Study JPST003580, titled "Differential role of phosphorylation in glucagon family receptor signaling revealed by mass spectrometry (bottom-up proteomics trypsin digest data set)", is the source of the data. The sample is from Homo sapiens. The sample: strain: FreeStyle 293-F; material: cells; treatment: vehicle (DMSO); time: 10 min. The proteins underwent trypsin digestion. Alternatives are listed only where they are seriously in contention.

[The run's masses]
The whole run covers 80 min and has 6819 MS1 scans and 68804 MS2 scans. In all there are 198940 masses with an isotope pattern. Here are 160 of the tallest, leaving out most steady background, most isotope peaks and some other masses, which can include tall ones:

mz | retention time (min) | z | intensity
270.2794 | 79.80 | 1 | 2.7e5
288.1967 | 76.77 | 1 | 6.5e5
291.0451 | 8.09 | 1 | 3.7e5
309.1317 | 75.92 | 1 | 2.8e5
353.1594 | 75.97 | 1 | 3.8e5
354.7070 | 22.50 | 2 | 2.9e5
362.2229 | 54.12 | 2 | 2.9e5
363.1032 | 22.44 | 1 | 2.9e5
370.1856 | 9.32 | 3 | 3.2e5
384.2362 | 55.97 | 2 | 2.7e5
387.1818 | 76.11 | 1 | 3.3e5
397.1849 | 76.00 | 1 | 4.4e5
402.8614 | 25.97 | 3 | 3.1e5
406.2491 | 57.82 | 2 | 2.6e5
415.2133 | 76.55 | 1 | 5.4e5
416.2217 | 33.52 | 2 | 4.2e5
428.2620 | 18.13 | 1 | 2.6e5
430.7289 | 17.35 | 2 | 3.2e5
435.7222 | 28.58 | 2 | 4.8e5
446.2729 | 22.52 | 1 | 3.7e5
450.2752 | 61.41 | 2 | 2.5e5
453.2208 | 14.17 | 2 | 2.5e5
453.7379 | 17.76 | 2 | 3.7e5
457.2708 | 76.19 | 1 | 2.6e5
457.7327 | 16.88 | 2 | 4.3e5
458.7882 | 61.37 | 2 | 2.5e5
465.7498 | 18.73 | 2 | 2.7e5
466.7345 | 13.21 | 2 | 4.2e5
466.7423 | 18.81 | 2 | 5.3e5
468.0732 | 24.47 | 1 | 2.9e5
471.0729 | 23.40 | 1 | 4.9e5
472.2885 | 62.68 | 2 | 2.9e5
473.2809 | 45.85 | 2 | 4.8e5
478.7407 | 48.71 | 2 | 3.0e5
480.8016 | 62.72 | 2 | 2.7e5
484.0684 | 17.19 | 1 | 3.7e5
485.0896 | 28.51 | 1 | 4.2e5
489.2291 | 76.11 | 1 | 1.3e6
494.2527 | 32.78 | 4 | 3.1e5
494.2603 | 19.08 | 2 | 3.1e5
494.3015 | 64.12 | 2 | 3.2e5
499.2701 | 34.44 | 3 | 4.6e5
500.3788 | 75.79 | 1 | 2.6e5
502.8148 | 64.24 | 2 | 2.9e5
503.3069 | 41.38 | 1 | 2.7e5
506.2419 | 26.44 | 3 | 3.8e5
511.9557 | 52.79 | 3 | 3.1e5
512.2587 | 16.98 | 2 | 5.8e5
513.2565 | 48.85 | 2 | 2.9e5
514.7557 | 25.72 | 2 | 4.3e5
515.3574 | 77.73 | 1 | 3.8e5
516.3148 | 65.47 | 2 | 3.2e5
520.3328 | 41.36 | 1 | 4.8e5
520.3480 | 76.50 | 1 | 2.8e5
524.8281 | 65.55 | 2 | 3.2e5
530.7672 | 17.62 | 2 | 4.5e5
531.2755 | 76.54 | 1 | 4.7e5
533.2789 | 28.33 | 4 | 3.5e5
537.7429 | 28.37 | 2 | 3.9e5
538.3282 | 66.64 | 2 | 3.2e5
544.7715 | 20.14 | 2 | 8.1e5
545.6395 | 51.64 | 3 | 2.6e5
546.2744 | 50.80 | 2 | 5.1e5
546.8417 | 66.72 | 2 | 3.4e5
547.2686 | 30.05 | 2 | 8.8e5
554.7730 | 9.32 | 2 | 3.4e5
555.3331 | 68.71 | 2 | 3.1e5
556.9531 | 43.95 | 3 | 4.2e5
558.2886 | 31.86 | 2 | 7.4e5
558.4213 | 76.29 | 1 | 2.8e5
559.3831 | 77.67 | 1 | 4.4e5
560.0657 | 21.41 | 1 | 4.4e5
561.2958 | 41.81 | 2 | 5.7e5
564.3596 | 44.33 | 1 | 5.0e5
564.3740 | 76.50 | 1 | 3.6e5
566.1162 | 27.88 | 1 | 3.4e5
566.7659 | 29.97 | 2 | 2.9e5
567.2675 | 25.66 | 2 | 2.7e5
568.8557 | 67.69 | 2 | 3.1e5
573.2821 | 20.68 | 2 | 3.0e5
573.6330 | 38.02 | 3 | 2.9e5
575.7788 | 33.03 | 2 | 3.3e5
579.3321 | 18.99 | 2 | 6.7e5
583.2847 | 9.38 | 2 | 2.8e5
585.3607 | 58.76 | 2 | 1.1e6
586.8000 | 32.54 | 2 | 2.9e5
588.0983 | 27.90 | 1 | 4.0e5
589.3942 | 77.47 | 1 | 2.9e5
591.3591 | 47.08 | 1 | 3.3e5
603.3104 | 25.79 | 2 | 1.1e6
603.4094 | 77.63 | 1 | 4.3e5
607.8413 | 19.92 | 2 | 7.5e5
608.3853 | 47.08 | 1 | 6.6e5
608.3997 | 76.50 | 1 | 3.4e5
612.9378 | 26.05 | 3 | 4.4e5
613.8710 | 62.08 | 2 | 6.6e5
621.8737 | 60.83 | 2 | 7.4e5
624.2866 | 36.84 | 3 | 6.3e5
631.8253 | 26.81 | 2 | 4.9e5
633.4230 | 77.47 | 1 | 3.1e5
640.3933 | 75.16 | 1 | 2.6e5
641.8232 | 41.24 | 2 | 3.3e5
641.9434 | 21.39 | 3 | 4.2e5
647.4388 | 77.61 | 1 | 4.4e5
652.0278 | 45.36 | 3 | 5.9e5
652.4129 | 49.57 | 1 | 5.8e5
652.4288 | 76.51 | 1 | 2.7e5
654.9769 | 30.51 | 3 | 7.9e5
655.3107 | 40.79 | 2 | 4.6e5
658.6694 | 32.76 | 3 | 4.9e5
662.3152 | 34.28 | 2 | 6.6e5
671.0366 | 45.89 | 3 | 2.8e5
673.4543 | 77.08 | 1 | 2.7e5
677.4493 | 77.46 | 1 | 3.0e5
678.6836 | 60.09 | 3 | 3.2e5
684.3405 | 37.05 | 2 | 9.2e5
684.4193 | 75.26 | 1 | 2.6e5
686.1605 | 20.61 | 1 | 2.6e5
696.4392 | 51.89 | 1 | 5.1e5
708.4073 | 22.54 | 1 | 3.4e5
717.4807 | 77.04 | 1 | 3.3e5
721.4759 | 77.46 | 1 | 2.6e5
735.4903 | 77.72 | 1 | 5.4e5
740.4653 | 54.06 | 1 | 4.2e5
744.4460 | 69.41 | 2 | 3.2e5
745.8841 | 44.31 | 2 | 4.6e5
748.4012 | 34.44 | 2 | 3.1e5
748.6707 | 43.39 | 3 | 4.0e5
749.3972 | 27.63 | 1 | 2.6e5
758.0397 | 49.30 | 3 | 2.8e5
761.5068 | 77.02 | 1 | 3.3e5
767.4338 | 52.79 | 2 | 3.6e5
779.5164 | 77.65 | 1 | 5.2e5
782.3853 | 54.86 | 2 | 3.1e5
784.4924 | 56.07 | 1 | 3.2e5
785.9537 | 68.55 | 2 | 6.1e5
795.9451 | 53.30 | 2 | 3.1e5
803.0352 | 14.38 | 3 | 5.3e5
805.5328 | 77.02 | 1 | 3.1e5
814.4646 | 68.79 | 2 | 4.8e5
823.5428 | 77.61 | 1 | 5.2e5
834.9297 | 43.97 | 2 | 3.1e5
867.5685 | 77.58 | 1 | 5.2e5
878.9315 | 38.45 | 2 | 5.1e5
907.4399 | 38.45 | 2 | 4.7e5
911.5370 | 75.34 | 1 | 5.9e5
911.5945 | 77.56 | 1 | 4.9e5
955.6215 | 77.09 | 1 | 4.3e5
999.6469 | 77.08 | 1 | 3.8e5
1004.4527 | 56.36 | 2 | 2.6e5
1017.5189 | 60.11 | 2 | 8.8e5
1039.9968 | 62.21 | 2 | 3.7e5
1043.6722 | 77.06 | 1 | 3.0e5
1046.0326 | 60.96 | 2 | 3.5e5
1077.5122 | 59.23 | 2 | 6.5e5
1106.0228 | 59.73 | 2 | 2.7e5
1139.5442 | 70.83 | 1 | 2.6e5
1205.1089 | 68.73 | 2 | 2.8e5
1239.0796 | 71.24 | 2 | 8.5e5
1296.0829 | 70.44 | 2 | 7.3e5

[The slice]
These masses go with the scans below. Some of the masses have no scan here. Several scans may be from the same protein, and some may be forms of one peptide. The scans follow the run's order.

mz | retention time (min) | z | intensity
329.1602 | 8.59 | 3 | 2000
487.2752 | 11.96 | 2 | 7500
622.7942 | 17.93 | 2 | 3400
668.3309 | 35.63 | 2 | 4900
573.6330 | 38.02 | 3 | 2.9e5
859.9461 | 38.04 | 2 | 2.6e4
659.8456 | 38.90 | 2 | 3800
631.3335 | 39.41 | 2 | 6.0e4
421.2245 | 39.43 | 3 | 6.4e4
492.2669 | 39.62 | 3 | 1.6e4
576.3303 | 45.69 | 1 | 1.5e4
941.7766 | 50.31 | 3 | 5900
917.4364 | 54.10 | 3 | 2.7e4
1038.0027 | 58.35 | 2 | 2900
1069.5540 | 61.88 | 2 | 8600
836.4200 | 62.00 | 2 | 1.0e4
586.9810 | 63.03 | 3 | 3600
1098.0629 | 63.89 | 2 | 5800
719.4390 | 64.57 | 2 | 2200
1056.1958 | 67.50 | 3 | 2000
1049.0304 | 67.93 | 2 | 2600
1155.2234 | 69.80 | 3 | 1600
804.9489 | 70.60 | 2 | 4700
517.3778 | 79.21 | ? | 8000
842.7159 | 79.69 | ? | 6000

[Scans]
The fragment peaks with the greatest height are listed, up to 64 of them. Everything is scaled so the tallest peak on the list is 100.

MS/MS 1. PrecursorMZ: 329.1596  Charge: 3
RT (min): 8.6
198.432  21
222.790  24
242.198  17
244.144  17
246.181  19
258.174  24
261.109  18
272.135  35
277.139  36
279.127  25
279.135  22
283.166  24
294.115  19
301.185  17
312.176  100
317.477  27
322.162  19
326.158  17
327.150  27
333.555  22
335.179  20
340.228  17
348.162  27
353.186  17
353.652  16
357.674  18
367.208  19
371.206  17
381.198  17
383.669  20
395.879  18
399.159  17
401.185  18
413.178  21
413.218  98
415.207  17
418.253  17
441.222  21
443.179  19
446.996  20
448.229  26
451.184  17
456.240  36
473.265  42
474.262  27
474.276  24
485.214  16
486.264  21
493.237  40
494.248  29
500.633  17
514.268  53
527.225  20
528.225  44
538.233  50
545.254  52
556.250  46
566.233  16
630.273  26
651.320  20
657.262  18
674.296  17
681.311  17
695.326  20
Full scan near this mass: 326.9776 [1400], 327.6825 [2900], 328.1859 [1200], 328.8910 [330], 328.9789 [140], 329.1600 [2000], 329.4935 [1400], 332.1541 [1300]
Candidate peptides:
1. C[+57.0215]LRDEHR (0.95)
Marked peaks: 312.18: y2+; 348.16: y5-NH3++; 413.22: y6++; 441.22: y3+; 493.24: precursor++; 514.27: LRDE internal; 528.23: b4-NH3+; 538.23: y4-H2O+; 545.25: b4+; 556.25: y4+; 657.26: b5-NH3+; 674.30: b5+; 695.33: y5-NH3+

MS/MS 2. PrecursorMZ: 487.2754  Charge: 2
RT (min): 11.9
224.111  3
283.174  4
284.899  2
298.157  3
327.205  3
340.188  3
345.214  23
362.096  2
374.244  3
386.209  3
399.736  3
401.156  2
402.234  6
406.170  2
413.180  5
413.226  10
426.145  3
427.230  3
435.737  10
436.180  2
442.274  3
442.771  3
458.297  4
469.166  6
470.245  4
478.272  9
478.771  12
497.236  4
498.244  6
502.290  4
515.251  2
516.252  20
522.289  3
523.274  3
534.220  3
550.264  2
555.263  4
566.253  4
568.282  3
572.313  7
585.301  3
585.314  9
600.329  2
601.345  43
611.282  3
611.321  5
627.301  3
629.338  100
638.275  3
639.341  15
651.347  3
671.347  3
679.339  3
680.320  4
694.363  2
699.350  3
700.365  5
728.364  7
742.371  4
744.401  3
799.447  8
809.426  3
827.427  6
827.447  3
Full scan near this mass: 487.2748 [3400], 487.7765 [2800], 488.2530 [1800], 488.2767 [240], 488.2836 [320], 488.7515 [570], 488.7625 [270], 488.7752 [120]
Candidate peptides:
1. [+57.0215]-RNSTIPTK (0.35)
Marked peaks: 327.21: y3-H2O+; 345.21: y3+; 458.30: y4+; 478.27: precursor-H2O++; 498.24: b4-H2O+; 516.25: b4+; 601.35: a5+; 611.32: b5-H2O+; 629.34: b5+; 809.43: b7-H2O+

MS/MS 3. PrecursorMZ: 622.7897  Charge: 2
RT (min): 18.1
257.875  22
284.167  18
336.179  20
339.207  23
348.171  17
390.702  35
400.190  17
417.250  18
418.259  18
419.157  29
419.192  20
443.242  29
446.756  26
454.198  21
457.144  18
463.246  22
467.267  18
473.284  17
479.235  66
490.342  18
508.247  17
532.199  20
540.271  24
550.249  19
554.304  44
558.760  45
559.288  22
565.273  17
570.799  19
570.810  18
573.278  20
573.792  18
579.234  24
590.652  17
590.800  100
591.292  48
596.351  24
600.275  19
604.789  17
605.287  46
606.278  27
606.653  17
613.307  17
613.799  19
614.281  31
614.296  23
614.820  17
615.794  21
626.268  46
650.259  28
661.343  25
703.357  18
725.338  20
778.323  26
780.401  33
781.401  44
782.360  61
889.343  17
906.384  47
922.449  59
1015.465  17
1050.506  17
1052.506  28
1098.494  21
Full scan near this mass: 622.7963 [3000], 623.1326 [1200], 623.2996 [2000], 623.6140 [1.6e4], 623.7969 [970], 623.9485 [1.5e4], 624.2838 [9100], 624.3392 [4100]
Candidate peptides:
1. [+57.0215]-APLQQC[+57.0215]AEDR (0.90)
Marked peaks: 339.21: b3+; 419.19: y3+; 467.27: b4+; 550.25: y9-NH3++; 558.76: y9++; 614.28: precursor-NH3++; 650.26: y5+; 778.32: y6+; 906.38: y7+

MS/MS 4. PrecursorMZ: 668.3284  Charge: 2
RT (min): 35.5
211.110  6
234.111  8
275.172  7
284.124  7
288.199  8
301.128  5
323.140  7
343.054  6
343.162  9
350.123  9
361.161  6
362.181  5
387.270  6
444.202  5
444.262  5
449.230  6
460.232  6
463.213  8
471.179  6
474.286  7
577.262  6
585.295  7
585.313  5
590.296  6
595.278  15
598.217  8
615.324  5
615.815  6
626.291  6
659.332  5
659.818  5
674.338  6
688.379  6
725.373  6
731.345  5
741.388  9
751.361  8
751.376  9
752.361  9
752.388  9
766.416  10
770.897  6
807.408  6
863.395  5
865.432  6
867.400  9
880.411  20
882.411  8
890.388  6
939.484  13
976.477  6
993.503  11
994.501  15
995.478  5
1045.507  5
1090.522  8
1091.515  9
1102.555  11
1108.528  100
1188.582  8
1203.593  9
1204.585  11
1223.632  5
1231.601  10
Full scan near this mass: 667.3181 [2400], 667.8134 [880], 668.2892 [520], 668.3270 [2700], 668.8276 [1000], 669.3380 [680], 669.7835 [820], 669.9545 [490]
Candidate peptides:
1. NLDIERPTYTN (0.99)
Marked peaks: 211.11: b2-NH3+; 234.11: y2+; 343.16: b3+; 577.26: y5-H2O+; 585.30: b5+; 595.28: y5+; 659.33: precursor-H2O++; 659.82: precursor-NH3++; 741.39: b6+; 751.38: y6+; 863.40: y7-NH3+; 880.41: y7+; 939.48: b8+; 976.48: y8-NH3+; 993.50: y8+; 1090.52: y9-H2O+; 1091.52: y9-NH3+; 1102.56: b9+; 1108.53: y9+; 1203.59: b10+; 1204.59: y10-NH3+

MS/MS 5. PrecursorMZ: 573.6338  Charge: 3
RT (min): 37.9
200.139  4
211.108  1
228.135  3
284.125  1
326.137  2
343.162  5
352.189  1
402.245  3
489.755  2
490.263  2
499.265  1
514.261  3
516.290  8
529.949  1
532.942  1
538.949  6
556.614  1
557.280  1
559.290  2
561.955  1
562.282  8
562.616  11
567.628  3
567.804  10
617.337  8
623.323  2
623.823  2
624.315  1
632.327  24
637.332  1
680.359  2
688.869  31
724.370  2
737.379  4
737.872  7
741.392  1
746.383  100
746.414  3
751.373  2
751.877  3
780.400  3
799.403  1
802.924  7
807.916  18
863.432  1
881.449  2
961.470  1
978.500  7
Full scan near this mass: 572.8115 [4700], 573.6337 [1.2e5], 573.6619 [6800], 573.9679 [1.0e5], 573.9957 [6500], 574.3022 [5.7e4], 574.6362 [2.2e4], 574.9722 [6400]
Compared with scan 4, the neutral mass is about 383.24 Da heavier. Shared peaks include scan 4's b3+ and b6+. Shifted by that mass: scan 4's y2+ to 617.34 (y5+ here), y5+ to 978.50 (y8+ here).
Candidate peptides:
1. NLDIERPTYTNLNR (0.99)
Marked peaks: 200.14: a2+; 211.11: b2-NH3+; 228.14: b2+; 326.14: b3-NH3+; 343.16: b3+; 402.25: y3+; 489.76: y8++; 499.27: y4-NH3+; 514.26: DIER internal; 516.29: y4+; 559.29: y9-NH3++; 567.63: precursor-H2O+++; 567.80: y9++; 617.34: y5+; 623.32: y10-H2O++; 623.82: y10-H2O++ isotope; 632.33: y10++; 680.36: y11-NH3++; 688.87: y11++; 724.37: b6-NH3+; 737.38: y12-H2O++; 737.87: y12-NH3++; 741.39: b6+; 746.38: y12++; 780.40: y6+; 802.92: y13++; 863.43: y7-H2O+; 881.45: y7+; 961.47: y8-NH3+; 978.50: y8+

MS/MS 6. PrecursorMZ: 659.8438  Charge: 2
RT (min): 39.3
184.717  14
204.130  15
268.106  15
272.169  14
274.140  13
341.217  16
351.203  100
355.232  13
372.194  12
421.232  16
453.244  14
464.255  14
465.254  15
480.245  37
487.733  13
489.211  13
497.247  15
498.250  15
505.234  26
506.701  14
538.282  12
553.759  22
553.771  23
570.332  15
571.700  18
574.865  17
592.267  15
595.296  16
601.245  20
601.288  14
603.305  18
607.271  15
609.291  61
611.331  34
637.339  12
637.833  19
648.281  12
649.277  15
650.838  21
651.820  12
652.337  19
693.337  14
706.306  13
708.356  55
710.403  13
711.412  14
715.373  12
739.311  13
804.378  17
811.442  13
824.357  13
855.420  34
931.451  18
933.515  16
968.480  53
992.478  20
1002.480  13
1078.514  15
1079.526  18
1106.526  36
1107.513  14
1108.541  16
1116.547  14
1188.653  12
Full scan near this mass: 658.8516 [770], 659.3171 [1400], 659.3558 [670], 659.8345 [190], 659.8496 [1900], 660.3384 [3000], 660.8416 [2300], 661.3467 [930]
Candidate peptides: unknown

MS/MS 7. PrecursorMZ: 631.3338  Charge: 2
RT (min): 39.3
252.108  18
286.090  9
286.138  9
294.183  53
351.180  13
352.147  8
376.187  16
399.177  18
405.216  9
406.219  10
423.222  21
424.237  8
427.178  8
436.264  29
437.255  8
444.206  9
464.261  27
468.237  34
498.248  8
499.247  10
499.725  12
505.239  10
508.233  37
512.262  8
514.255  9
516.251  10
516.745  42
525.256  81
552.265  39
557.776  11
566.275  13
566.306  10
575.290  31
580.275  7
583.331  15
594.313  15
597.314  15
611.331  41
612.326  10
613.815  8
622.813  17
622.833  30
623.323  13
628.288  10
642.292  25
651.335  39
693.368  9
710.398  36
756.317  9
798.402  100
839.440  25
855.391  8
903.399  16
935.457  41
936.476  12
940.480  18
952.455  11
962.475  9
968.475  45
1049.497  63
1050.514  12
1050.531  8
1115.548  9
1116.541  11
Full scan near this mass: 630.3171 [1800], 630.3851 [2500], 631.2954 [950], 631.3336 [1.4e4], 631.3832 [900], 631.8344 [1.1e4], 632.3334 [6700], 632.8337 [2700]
Candidate peptides:
1. LVNHFVEEFK (0.99)
Marked peaks: 252.11: NH internal; 294.18: y2+; 351.18: VNH internal; 376.19: FVE internal; 399.18: NHF internal; 405.22: y3-H2O+; 423.22: y3+; 436.26: a4+; 464.26: b4+; 468.24: y7++; 498.25: VNHF internal; 516.25: y8-H2O++; 516.75: y8-NH3++; 525.26: y8++; 552.27: y4+; 566.28: y9-NH3++; 583.33: a5+; 611.33: b5+; 622.81: precursor-NH3++; 651.34: y5+; 693.37: b6-NH3+; 710.40: b6+; 798.40: y6+; 839.44: b7+; 935.46: y7+; 968.48: b8+; 1049.50: y8+; 1115.55: b9+

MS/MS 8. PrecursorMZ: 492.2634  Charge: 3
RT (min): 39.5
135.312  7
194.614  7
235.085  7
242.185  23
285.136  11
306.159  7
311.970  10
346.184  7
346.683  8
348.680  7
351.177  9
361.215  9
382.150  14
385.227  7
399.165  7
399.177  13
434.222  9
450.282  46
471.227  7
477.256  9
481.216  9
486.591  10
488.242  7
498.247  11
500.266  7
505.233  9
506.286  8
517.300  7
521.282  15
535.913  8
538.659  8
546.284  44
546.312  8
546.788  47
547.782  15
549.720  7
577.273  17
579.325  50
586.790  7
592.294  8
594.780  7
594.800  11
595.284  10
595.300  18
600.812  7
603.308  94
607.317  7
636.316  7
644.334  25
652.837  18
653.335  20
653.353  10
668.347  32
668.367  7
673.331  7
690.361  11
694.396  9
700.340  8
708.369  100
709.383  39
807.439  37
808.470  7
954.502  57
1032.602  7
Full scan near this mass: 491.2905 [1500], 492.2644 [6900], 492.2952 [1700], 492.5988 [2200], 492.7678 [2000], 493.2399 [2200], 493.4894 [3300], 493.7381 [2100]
Candidate peptides:
1. [+57.0215]-LVNHFVEEFKR (0.85)
Marked peaks: 242.19: a2+; 285.14: HF internal; 351.18: VNH internal; 399.18: NHF internal; 450.28: y3+; 486.59: precursor-NH3+++; 498.25: VNHF internal; 521.28: b4+; 546.28: y8++; 546.79: y8++ isotope; 579.33: y4+; 586.79: b9++; 603.31: y9++; 644.33: y10-NH3++; 652.84: y10++; 653.34: y10++ isotope; 668.35: b5+; 690.36: y5-H2O+; 708.37: y5+; 807.44: y6+; 954.50: y7+

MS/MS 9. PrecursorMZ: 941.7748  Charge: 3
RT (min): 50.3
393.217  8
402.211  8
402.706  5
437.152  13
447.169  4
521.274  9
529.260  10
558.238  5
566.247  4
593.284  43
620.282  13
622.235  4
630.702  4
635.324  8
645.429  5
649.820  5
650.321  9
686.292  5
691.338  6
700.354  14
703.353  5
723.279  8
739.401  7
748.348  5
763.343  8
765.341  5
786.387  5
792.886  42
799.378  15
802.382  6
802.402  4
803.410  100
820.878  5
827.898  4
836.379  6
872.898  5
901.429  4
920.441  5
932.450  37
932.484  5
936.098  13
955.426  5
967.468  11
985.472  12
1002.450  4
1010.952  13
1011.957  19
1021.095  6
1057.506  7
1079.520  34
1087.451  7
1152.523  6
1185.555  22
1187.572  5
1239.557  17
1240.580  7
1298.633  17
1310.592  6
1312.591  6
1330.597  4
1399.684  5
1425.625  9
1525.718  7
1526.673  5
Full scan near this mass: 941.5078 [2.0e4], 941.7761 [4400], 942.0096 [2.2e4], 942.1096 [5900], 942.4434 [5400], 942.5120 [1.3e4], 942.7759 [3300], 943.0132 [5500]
Candidate peptides:
1. AYH[+57.0215]EQLSVAEITNAC[+57.0215]FEPANQM[+15.9949]VK (0.45)
2. AYHE[+57.0215]QLSVAEITNAC[+57.0215]FEPANQM[+15.9949]VK (0.10)
The doubt is over which residue is modified.
Marked peaks, assuming the first: 393.22: y3+; 402.21: y7++; 437.15: C[+57.0215]FE internal; 447.17: TNAC[+57.0215] internal; 521.27: y4+; 558.24: b4+; 593.28: b10++; 620.28: y10++; 635.32: y5+; 649.82: b11++; 686.29: b5+; 691.34: b12-H2O++; 700.35: b12++; 748.35: b13-H2O++; 763.34: y13++; 786.39: y7-NH3+; 792.89: b14++; 799.38: b6+; 803.41: y7+; 872.90: b15++; 920.44: precursor-CH4SO+++; 932.45: y8+; 936.10: precursor-NH3+++; 967.47: b8-H2O+; 985.47: b8+; 1002.45: b17-NH3++; 1010.95: b17++; 1079.52: y9+; 1185.56: b10+; 1239.56: y10+; 1298.63: b11+; 1310.59: y11+; 1330.60: b23-NH3++; 1399.68: b12+

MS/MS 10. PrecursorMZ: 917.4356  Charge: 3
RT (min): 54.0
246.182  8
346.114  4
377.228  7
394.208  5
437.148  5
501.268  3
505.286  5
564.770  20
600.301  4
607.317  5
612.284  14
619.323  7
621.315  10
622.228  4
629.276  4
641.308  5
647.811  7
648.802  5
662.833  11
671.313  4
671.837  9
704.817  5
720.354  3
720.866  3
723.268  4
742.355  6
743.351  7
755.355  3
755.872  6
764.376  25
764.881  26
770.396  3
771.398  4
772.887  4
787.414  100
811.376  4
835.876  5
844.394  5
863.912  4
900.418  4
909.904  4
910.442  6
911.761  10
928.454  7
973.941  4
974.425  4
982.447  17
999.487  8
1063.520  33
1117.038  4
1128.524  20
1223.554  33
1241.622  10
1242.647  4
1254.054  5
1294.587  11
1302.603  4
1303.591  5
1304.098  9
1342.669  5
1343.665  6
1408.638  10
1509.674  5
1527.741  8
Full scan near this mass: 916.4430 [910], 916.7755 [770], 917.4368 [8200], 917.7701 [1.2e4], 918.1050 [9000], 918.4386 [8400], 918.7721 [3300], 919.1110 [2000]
Candidate peptides:
1. AYHEQLSVAEITNAC[+57.0215]FEPANQMVK (0.99)
Marked peaks: 246.18: y2+; 377.23: y3+; 394.21: y7++; 437.15: C[+57.0215]FE internal; 505.29: y4+; 564.77: b10++; 612.28: y10++; 619.32: y5+; 621.32: b11++; 629.28: b5+; 641.31: PANQMV internal; 647.81: y11++; 662.83: b12-H2O++; 671.84: b12++; 704.82: y12++; 720.35: b13-NH3++; 742.36: b6+; 755.36: y13++; 755.87: b14-NH3++; 764.38: b14++; 764.88: b14++ isotope; 770.40: y7-NH3+; 787.41: y7+; 811.38: b7-H2O+; 835.88: b15-NH3++; 844.39: b15++; 910.44: b8-H2O+; 911.76: precursor-NH3+++; 928.45: b8+; 973.94: b17-NH3++; 982.45: b17++; 999.49: b9+; 1063.52: y9+; 1117.04: y20-NH3++; 1128.52: b10+; 1223.55: y10+; 1241.62: b11+; 1294.59: y11+; 1302.60: b23++; 1342.67: b12+; 1343.67: b12+ isotope; 1408.64: y12+; 1509.67: y13+; 1527.74: b14+

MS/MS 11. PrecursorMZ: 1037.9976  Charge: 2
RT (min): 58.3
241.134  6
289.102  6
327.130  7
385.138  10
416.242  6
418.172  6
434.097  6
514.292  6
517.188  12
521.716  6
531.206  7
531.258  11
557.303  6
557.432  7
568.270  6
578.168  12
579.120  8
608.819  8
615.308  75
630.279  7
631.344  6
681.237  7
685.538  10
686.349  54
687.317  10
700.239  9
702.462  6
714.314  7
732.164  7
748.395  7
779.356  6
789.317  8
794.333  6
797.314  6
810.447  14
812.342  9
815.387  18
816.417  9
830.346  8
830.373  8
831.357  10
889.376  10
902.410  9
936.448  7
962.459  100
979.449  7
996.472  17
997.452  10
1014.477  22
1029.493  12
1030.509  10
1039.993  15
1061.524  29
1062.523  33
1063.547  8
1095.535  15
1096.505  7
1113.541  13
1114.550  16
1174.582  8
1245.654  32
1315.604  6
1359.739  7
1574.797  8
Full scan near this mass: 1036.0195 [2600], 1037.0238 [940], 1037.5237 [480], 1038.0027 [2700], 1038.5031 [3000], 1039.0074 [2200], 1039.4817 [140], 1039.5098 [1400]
Candidate peptides:
1. AEDNADTLALVFEAPNQEK (0.90)
Marked peaks: 531.26: y9++; 615.31: y5+; 686.35: y6+; 700.24: b7-NH3+; 812.34: b8-H2O+; 815.39: y7+; 830.35: b8+; 962.46: y8+; 996.47: b10-H2O+; 997.45: b10-NH3+; 1014.48: b10+; 1029.49: precursor-NH3++; 1061.52: y9+; 1062.52: y9+ isotope; 1095.54: b11-H2O+; 1096.51: b11-NH3+; 1113.54: b11+; 1114.55: b11+ isotope; 1245.65: y11+; 1574.80: y14+

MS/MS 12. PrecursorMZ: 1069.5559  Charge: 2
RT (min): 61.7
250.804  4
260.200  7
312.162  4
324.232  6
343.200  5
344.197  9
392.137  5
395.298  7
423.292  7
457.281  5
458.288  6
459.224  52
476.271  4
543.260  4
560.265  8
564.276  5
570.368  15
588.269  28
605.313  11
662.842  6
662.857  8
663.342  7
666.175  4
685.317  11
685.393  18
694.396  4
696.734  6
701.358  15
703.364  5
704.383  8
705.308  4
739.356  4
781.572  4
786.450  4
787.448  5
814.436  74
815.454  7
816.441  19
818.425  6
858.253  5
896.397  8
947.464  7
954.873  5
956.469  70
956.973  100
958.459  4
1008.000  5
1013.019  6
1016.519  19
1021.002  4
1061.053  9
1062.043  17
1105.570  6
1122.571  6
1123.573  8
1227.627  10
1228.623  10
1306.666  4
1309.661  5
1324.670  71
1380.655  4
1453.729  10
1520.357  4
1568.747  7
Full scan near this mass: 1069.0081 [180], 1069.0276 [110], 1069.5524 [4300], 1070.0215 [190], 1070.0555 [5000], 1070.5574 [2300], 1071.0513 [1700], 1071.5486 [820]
Candidate peptides:
1. ILPVFDEPPNPTNVEESLK (0.99)
Marked peaks: 260.20: y2+; 324.23: b3+; 344.20: PVF internal; 423.29: b4+; 457.28: LPVF internal; 459.22: PVFD internal; 476.27: y4+; 570.37: b5+; 588.27: PVFDE internal; 605.31: y5+; 662.84: y12++; 663.34: y12++ isotope; 685.32: PVFDEP internal; 685.39: b6+; 704.38: y6+; 814.44: b7+; 818.43: y7+; 947.46: y17-H2O++; 956.47: y17++; 956.97: y17++ isotope; 1013.02: y18++; 1016.52: y9+; 1061.05: precursor-NH3++; 1105.57: b10-NH3+; 1122.57: b10+; 1227.63: y11+; 1228.62: y11+ isotope; 1306.67: y12-H2O+; 1324.67: y12+; 1453.73: y13+; 1568.75: y14+

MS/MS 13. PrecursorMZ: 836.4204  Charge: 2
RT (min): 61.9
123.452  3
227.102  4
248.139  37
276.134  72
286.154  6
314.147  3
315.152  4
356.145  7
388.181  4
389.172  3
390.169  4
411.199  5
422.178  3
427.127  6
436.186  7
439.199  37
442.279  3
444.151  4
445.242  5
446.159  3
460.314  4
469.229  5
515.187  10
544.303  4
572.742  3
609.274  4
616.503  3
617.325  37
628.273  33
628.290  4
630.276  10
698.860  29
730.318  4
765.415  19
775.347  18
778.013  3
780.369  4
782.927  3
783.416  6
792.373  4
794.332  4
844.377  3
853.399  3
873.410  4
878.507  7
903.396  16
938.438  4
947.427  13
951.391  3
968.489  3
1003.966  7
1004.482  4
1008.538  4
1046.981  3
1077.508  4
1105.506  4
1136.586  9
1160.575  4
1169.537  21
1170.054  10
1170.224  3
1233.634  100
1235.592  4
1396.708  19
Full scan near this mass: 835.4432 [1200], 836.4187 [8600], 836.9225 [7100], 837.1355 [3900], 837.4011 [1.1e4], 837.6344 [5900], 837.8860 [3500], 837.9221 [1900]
Candidate peptides:
1. [+57.0215]-AFYPEEISSMVLTK (0.40)
Marked peaks: 227.10: PE internal; 248.14: a2+; 276.13: b2+; 356.15: PEE internal; 390.17: YPE internal; 411.20: a3+; 439.20: b3+; 460.31: y4+; 469.23: PEEI internal; 617.33: y11++; 698.86: y12++; 765.42: y7+; 794.33: b6+; 878.51: y8+; 1136.59: y10+; 1233.63: y11+; 1396.71: y12+

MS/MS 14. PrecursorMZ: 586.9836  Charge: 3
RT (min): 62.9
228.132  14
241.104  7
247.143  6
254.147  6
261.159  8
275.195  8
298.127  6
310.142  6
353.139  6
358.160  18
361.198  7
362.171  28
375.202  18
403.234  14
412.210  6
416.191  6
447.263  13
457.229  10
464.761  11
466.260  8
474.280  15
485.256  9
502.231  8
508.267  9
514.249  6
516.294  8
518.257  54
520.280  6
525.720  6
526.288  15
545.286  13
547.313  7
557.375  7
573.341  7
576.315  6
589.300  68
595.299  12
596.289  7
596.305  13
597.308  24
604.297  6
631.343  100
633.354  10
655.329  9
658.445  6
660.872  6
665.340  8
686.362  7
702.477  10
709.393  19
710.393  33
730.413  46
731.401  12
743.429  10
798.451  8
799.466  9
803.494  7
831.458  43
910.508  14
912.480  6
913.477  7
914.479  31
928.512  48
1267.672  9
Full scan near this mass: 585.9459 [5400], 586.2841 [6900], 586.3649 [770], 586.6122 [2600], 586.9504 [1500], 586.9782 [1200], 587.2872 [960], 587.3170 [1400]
Candidate peptides:
1. [+57.0215]-AVFVDLEPTVIDEVR (0.75)
Marked peaks: 228.13: b2+; 247.14: VF internal; 358.16: DLE internal; 362.17: FVD internal; 375.20: b3+; 403.23: y3+; 457.23: VDLE internal; 464.76: y8++; 474.28: b4+; 518.26: y4+; 520.28: y9-H2O++; 526.29: PTVID internal; 589.30: b5+; 631.34: y5+; 655.33: PTVIDE internal; 730.41: y6+; 831.46: y7+; 910.51: y8-H2O+; 928.51: y8+; 1267.67: y11-H2O+

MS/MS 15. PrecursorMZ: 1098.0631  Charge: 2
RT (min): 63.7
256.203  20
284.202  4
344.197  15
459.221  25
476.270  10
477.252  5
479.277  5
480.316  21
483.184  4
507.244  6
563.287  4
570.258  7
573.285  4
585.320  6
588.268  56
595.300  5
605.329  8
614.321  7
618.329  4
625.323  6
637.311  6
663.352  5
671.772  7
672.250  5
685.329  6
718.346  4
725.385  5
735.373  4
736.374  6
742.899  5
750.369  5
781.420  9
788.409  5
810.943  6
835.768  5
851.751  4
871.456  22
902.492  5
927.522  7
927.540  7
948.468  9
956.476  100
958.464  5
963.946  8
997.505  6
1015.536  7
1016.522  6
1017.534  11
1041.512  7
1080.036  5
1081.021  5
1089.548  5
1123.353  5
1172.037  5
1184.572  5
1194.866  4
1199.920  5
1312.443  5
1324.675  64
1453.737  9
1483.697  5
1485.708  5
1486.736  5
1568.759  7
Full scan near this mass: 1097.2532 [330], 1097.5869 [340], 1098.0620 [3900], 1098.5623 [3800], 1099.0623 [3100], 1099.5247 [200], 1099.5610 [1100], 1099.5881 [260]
Candidate peptides:
1. [+57.0215]-ILPVFDEPPNPTNVEESLK (0.35)
Marked peaks: 256.20: a2+; 284.20: b2+; 344.20: PVF internal; 476.27: y4+; 480.32: b4+; 588.27: PVFDE internal; 614.32: y11++; 718.35: y13-H2O++; 871.46: b7+; 956.48: y17++; 1016.52: y9+; 1089.55: precursor-NH3++; 1324.68: y12+; 1453.74: y13+; 1568.76: y14+

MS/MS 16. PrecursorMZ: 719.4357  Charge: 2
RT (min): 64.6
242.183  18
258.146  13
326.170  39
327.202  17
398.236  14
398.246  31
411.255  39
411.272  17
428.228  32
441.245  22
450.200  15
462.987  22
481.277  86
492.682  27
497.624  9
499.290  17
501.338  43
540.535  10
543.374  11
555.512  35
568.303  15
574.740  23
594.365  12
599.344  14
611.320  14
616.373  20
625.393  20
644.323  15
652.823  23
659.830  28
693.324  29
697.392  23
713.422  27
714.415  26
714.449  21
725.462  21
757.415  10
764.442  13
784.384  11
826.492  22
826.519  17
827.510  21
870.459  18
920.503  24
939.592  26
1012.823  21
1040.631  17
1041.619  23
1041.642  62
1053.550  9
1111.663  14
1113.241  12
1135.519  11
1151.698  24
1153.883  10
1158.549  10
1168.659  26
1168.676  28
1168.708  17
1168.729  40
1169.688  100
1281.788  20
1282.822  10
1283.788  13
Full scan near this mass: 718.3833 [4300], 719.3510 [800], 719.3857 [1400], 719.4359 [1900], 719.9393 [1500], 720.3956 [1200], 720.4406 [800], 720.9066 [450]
Candidate peptides:
1. [+57.0215]-VLGATLLPDLIQK (0.90)
Marked peaks: 242.18: a2+; 258.15: y2-NH3+; 326.17: LPD internal; 327.20: b3+; 398.24: b4+; 481.28: b5-H2O+; 499.29: b5+; 501.34: y4+; 594.37: b6-H2O+; 599.34: y5-NH3+; 616.37: y5+; 713.42: y6+; 725.46: b7+; 826.49: y7+; 939.59: y8+; 1040.63: y9+; 1111.66: y10+; 1168.71: y11+; 1281.79: y12+

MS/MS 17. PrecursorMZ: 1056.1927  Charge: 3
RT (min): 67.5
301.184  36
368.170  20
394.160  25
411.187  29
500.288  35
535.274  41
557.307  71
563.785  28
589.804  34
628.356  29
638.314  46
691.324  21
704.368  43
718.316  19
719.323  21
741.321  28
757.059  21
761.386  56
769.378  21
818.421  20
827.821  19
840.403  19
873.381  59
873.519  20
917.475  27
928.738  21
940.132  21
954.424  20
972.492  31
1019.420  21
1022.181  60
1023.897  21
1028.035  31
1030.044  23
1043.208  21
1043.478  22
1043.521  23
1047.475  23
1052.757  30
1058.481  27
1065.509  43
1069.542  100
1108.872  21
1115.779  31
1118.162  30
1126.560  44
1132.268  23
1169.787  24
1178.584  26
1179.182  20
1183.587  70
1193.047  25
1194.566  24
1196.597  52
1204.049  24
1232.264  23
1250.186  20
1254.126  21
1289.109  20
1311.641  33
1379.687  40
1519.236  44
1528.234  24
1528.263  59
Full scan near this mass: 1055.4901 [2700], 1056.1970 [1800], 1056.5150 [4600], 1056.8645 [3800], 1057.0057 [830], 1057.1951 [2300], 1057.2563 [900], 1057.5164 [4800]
Candidate peptides:
1. KELEQVC[+57.0215]N[-17.0265]PIISGLYQGAGGPGPGGFGAQGPK (0.25)
2. KELEQ[-17.0265]VC[+57.0215]NPIISGLYQGAGGPGPGGFGAQGPK (0.10)
The doubt is over which residue is modified.
Marked peaks, assuming the first: 301.18: y3+; 500.29: y5+; 535.27: y12++; 557.31: y6+; 563.79: y13++; 704.37: y7+; 761.39: y8+; 818.42: y9+; 972.49: y11+; 1043.52: y23++; 1069.54: y12+; 1126.56: y13+; 1183.59: y14+; 1194.57: b10+; 1311.64: y16+

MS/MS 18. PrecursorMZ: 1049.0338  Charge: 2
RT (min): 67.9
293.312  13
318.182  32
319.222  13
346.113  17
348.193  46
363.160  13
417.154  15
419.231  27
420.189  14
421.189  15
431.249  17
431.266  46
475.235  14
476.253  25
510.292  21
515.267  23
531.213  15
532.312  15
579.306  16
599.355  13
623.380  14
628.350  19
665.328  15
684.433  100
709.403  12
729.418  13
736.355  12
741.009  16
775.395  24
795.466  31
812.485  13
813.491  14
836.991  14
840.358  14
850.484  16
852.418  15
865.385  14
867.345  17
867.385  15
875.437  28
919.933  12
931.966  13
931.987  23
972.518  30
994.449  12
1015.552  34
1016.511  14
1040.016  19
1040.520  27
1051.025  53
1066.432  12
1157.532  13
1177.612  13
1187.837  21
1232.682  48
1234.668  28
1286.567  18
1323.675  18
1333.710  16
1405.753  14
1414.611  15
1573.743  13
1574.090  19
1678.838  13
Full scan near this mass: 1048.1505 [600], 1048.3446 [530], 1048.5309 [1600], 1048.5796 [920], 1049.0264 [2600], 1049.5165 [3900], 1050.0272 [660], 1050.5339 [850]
Candidate peptides:
1. SFIAGGC[+57.0215]ATFLC[+57.0215]QPLDVLK (0.99)
Marked peaks: 348.19: b3+; 419.23: b4+; 421.19: FLC[+57.0215] internal; 476.25: b5+; 515.27: b6-H2O+; 684.43: y6+; 795.47: y7-NH3+; 812.49: y7+; 813.49: y7+ isotope; 865.39: b9+; 875.44: y16++; 931.99: y17++; 972.52: y8+; 994.45: b10-H2O+; 1040.02: precursor-H2O++; 1040.52: precursor-NH3++; 1232.68: y10+; 1333.71: y11+; 1678.84: y15+

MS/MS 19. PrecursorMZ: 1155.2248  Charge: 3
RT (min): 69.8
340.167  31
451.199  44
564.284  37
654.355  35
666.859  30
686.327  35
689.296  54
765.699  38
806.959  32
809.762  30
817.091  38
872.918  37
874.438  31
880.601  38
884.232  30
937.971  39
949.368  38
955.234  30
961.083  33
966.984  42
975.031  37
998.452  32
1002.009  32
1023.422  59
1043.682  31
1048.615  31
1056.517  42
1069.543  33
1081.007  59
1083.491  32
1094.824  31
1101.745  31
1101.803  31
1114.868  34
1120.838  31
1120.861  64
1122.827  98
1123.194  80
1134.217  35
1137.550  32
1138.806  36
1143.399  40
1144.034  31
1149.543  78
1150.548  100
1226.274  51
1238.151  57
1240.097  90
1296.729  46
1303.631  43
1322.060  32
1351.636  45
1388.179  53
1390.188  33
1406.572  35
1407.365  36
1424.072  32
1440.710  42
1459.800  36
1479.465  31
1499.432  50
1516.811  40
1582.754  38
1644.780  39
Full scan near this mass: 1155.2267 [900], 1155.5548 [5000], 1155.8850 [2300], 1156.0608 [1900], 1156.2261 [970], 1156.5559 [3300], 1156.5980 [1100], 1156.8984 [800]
Candidate peptides:
1. [+57.0215]-LADQC[+57.0215]TGLQGFLVFHSFGGGTGSGFTSLLM[+15.9949]ER (0.30)
2. LADQC[+57.0215]TGLQGFLVFH[+57.0215]SFGGGTGSGFTSLLM[+15.9949]ER (0.05)
The doubt is over which residue is modified.
Marked peaks, assuming the first: 451.20: y3+; 564.28: y4+; 686.33: y13++; 872.92: b15++; 1069.54: y9+; 1083.49: b10-H2O+; 1149.54: precursor-NH3+++

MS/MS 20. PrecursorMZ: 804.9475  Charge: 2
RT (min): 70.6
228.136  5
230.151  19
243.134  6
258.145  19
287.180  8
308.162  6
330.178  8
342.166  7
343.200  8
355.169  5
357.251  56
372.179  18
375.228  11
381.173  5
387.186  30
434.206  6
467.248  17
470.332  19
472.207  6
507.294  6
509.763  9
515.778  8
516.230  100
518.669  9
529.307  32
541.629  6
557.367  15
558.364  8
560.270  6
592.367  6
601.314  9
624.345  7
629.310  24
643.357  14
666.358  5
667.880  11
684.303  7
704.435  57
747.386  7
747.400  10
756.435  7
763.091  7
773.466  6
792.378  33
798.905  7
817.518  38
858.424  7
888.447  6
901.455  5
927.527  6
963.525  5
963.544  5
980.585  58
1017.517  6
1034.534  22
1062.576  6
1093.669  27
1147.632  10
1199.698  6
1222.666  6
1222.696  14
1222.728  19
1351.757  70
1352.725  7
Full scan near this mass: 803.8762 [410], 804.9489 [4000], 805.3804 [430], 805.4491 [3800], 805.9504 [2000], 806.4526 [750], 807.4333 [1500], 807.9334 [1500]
Candidate peptides:
1. [+57.0215]-SLEEIYLFSLPIK (0.70)
Marked peaks: 230.15: a2+; 243.13: LE internal; 258.15: b2+; 357.25: y3+; 372.18: LEE internal; 387.19: b3+; 470.33: y4+; 516.23: b4+; 557.37: y5+; 629.31: b5+; 704.44: y6+; 792.38: b6+; 817.52: y7+; 963.54: y8-NH3+; 980.59: y8+; 1093.67: y9+; 1222.70: y10+; 1351.76: y11+

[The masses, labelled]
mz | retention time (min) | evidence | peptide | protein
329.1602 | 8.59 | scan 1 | C[+57.0215]LRDEHR | DHCR7
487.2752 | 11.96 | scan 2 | [+57.0215]-RNSTIPTK (only a guess) | HSPA1A (or a close relative), if the peptide is right
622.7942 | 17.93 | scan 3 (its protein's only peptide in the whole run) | [+57.0215]-APLQQC[+57.0215]AEDR | NCAPH (rests on one peptide)
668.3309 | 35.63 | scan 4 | NLDIERPTYTN | TUBA1A (or a close relative)
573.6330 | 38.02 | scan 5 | NLDIERPTYTNLNR | TUBA1A (or a close relative)
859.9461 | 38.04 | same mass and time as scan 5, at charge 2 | NLDIERPTYTNLNR | TUBA1A (or a close relative)
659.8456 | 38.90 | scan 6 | unlabelled | -
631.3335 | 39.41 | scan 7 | LVNHFVEEFK | HSPA1A
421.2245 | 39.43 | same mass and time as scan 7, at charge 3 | LVNHFVEEFK | HSPA1A
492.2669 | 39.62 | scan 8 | [+57.0215]-LVNHFVEEFKR | HSPA1A
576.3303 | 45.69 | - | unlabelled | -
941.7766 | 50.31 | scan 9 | AYH[+57.0215]EQLSVAEITNAC[+57.0215]FEPANQM[+15.9949]VK (only a guess) | TUBA1A (or a close relative), if the peptide is right
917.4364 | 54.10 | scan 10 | AYHEQLSVAEITNAC[+57.0215]FEPANQMVK | TUBA1A (or a close relative)
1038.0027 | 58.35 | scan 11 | AEDNADTLALVFEAPNQEK | PCNA
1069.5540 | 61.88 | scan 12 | ILPVFDEPPNPTNVEESLK | TMOD3
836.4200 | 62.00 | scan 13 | [+57.0215]-AFYPEEISSMVLTK (only a guess) | HSPA1A (or a close relative), if the peptide is right
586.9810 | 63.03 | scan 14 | [+57.0215]-AVFVDLEPTVIDEVR (uncertain) | TUBA1A (or a close relative), if the peptide is right
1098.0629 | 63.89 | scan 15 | [+57.0215]-ILPVFDEPPNPTNVEESLK (only a guess) | TMOD3, if the peptide is right
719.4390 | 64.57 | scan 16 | [+57.0215]-VLGATLLPDLIQK | NPEPPS
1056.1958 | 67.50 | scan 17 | KELEQVC[+57.0215]N[-17.0265]PIISGLYQGAGGPGPGGFGAQGPK (only a guess) | HSPA1A, if the peptide is right
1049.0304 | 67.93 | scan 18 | SFIAGGC[+57.0215]ATFLC[+57.0215]QPLDVLK | SLC25A10
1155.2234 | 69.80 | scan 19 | [+57.0215]-LADQC[+57.0215]TGLQGFLVFHSFGGGTGSGFTSLLM[+15.9949]ER (only a guess) | TUBA1A (or a close relative), if the peptide is right
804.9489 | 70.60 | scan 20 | [+57.0215]-SLEEIYLFSLPIK (uncertain) | RPS2, if the peptide is right
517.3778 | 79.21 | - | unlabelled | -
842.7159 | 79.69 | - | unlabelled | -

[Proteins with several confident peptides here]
- Scans 4, 5 and 10: 3 peptides of Tubulin alpha-1A chain (TUBA1A, Q71U36). These scans cover residues 216-229 and 281-304 of its 451 residues. Each could also come from a close relative. Scans 9, 14 and 19 may belong here too.
- Scans 7 and 8: 2 peptides of Heat shock 70 kDa protein 1A (HSPA1A, P0DMV8). These scans cover residues 237-247 of its 641 residues. Scans 2, 13 and 17 may belong here too.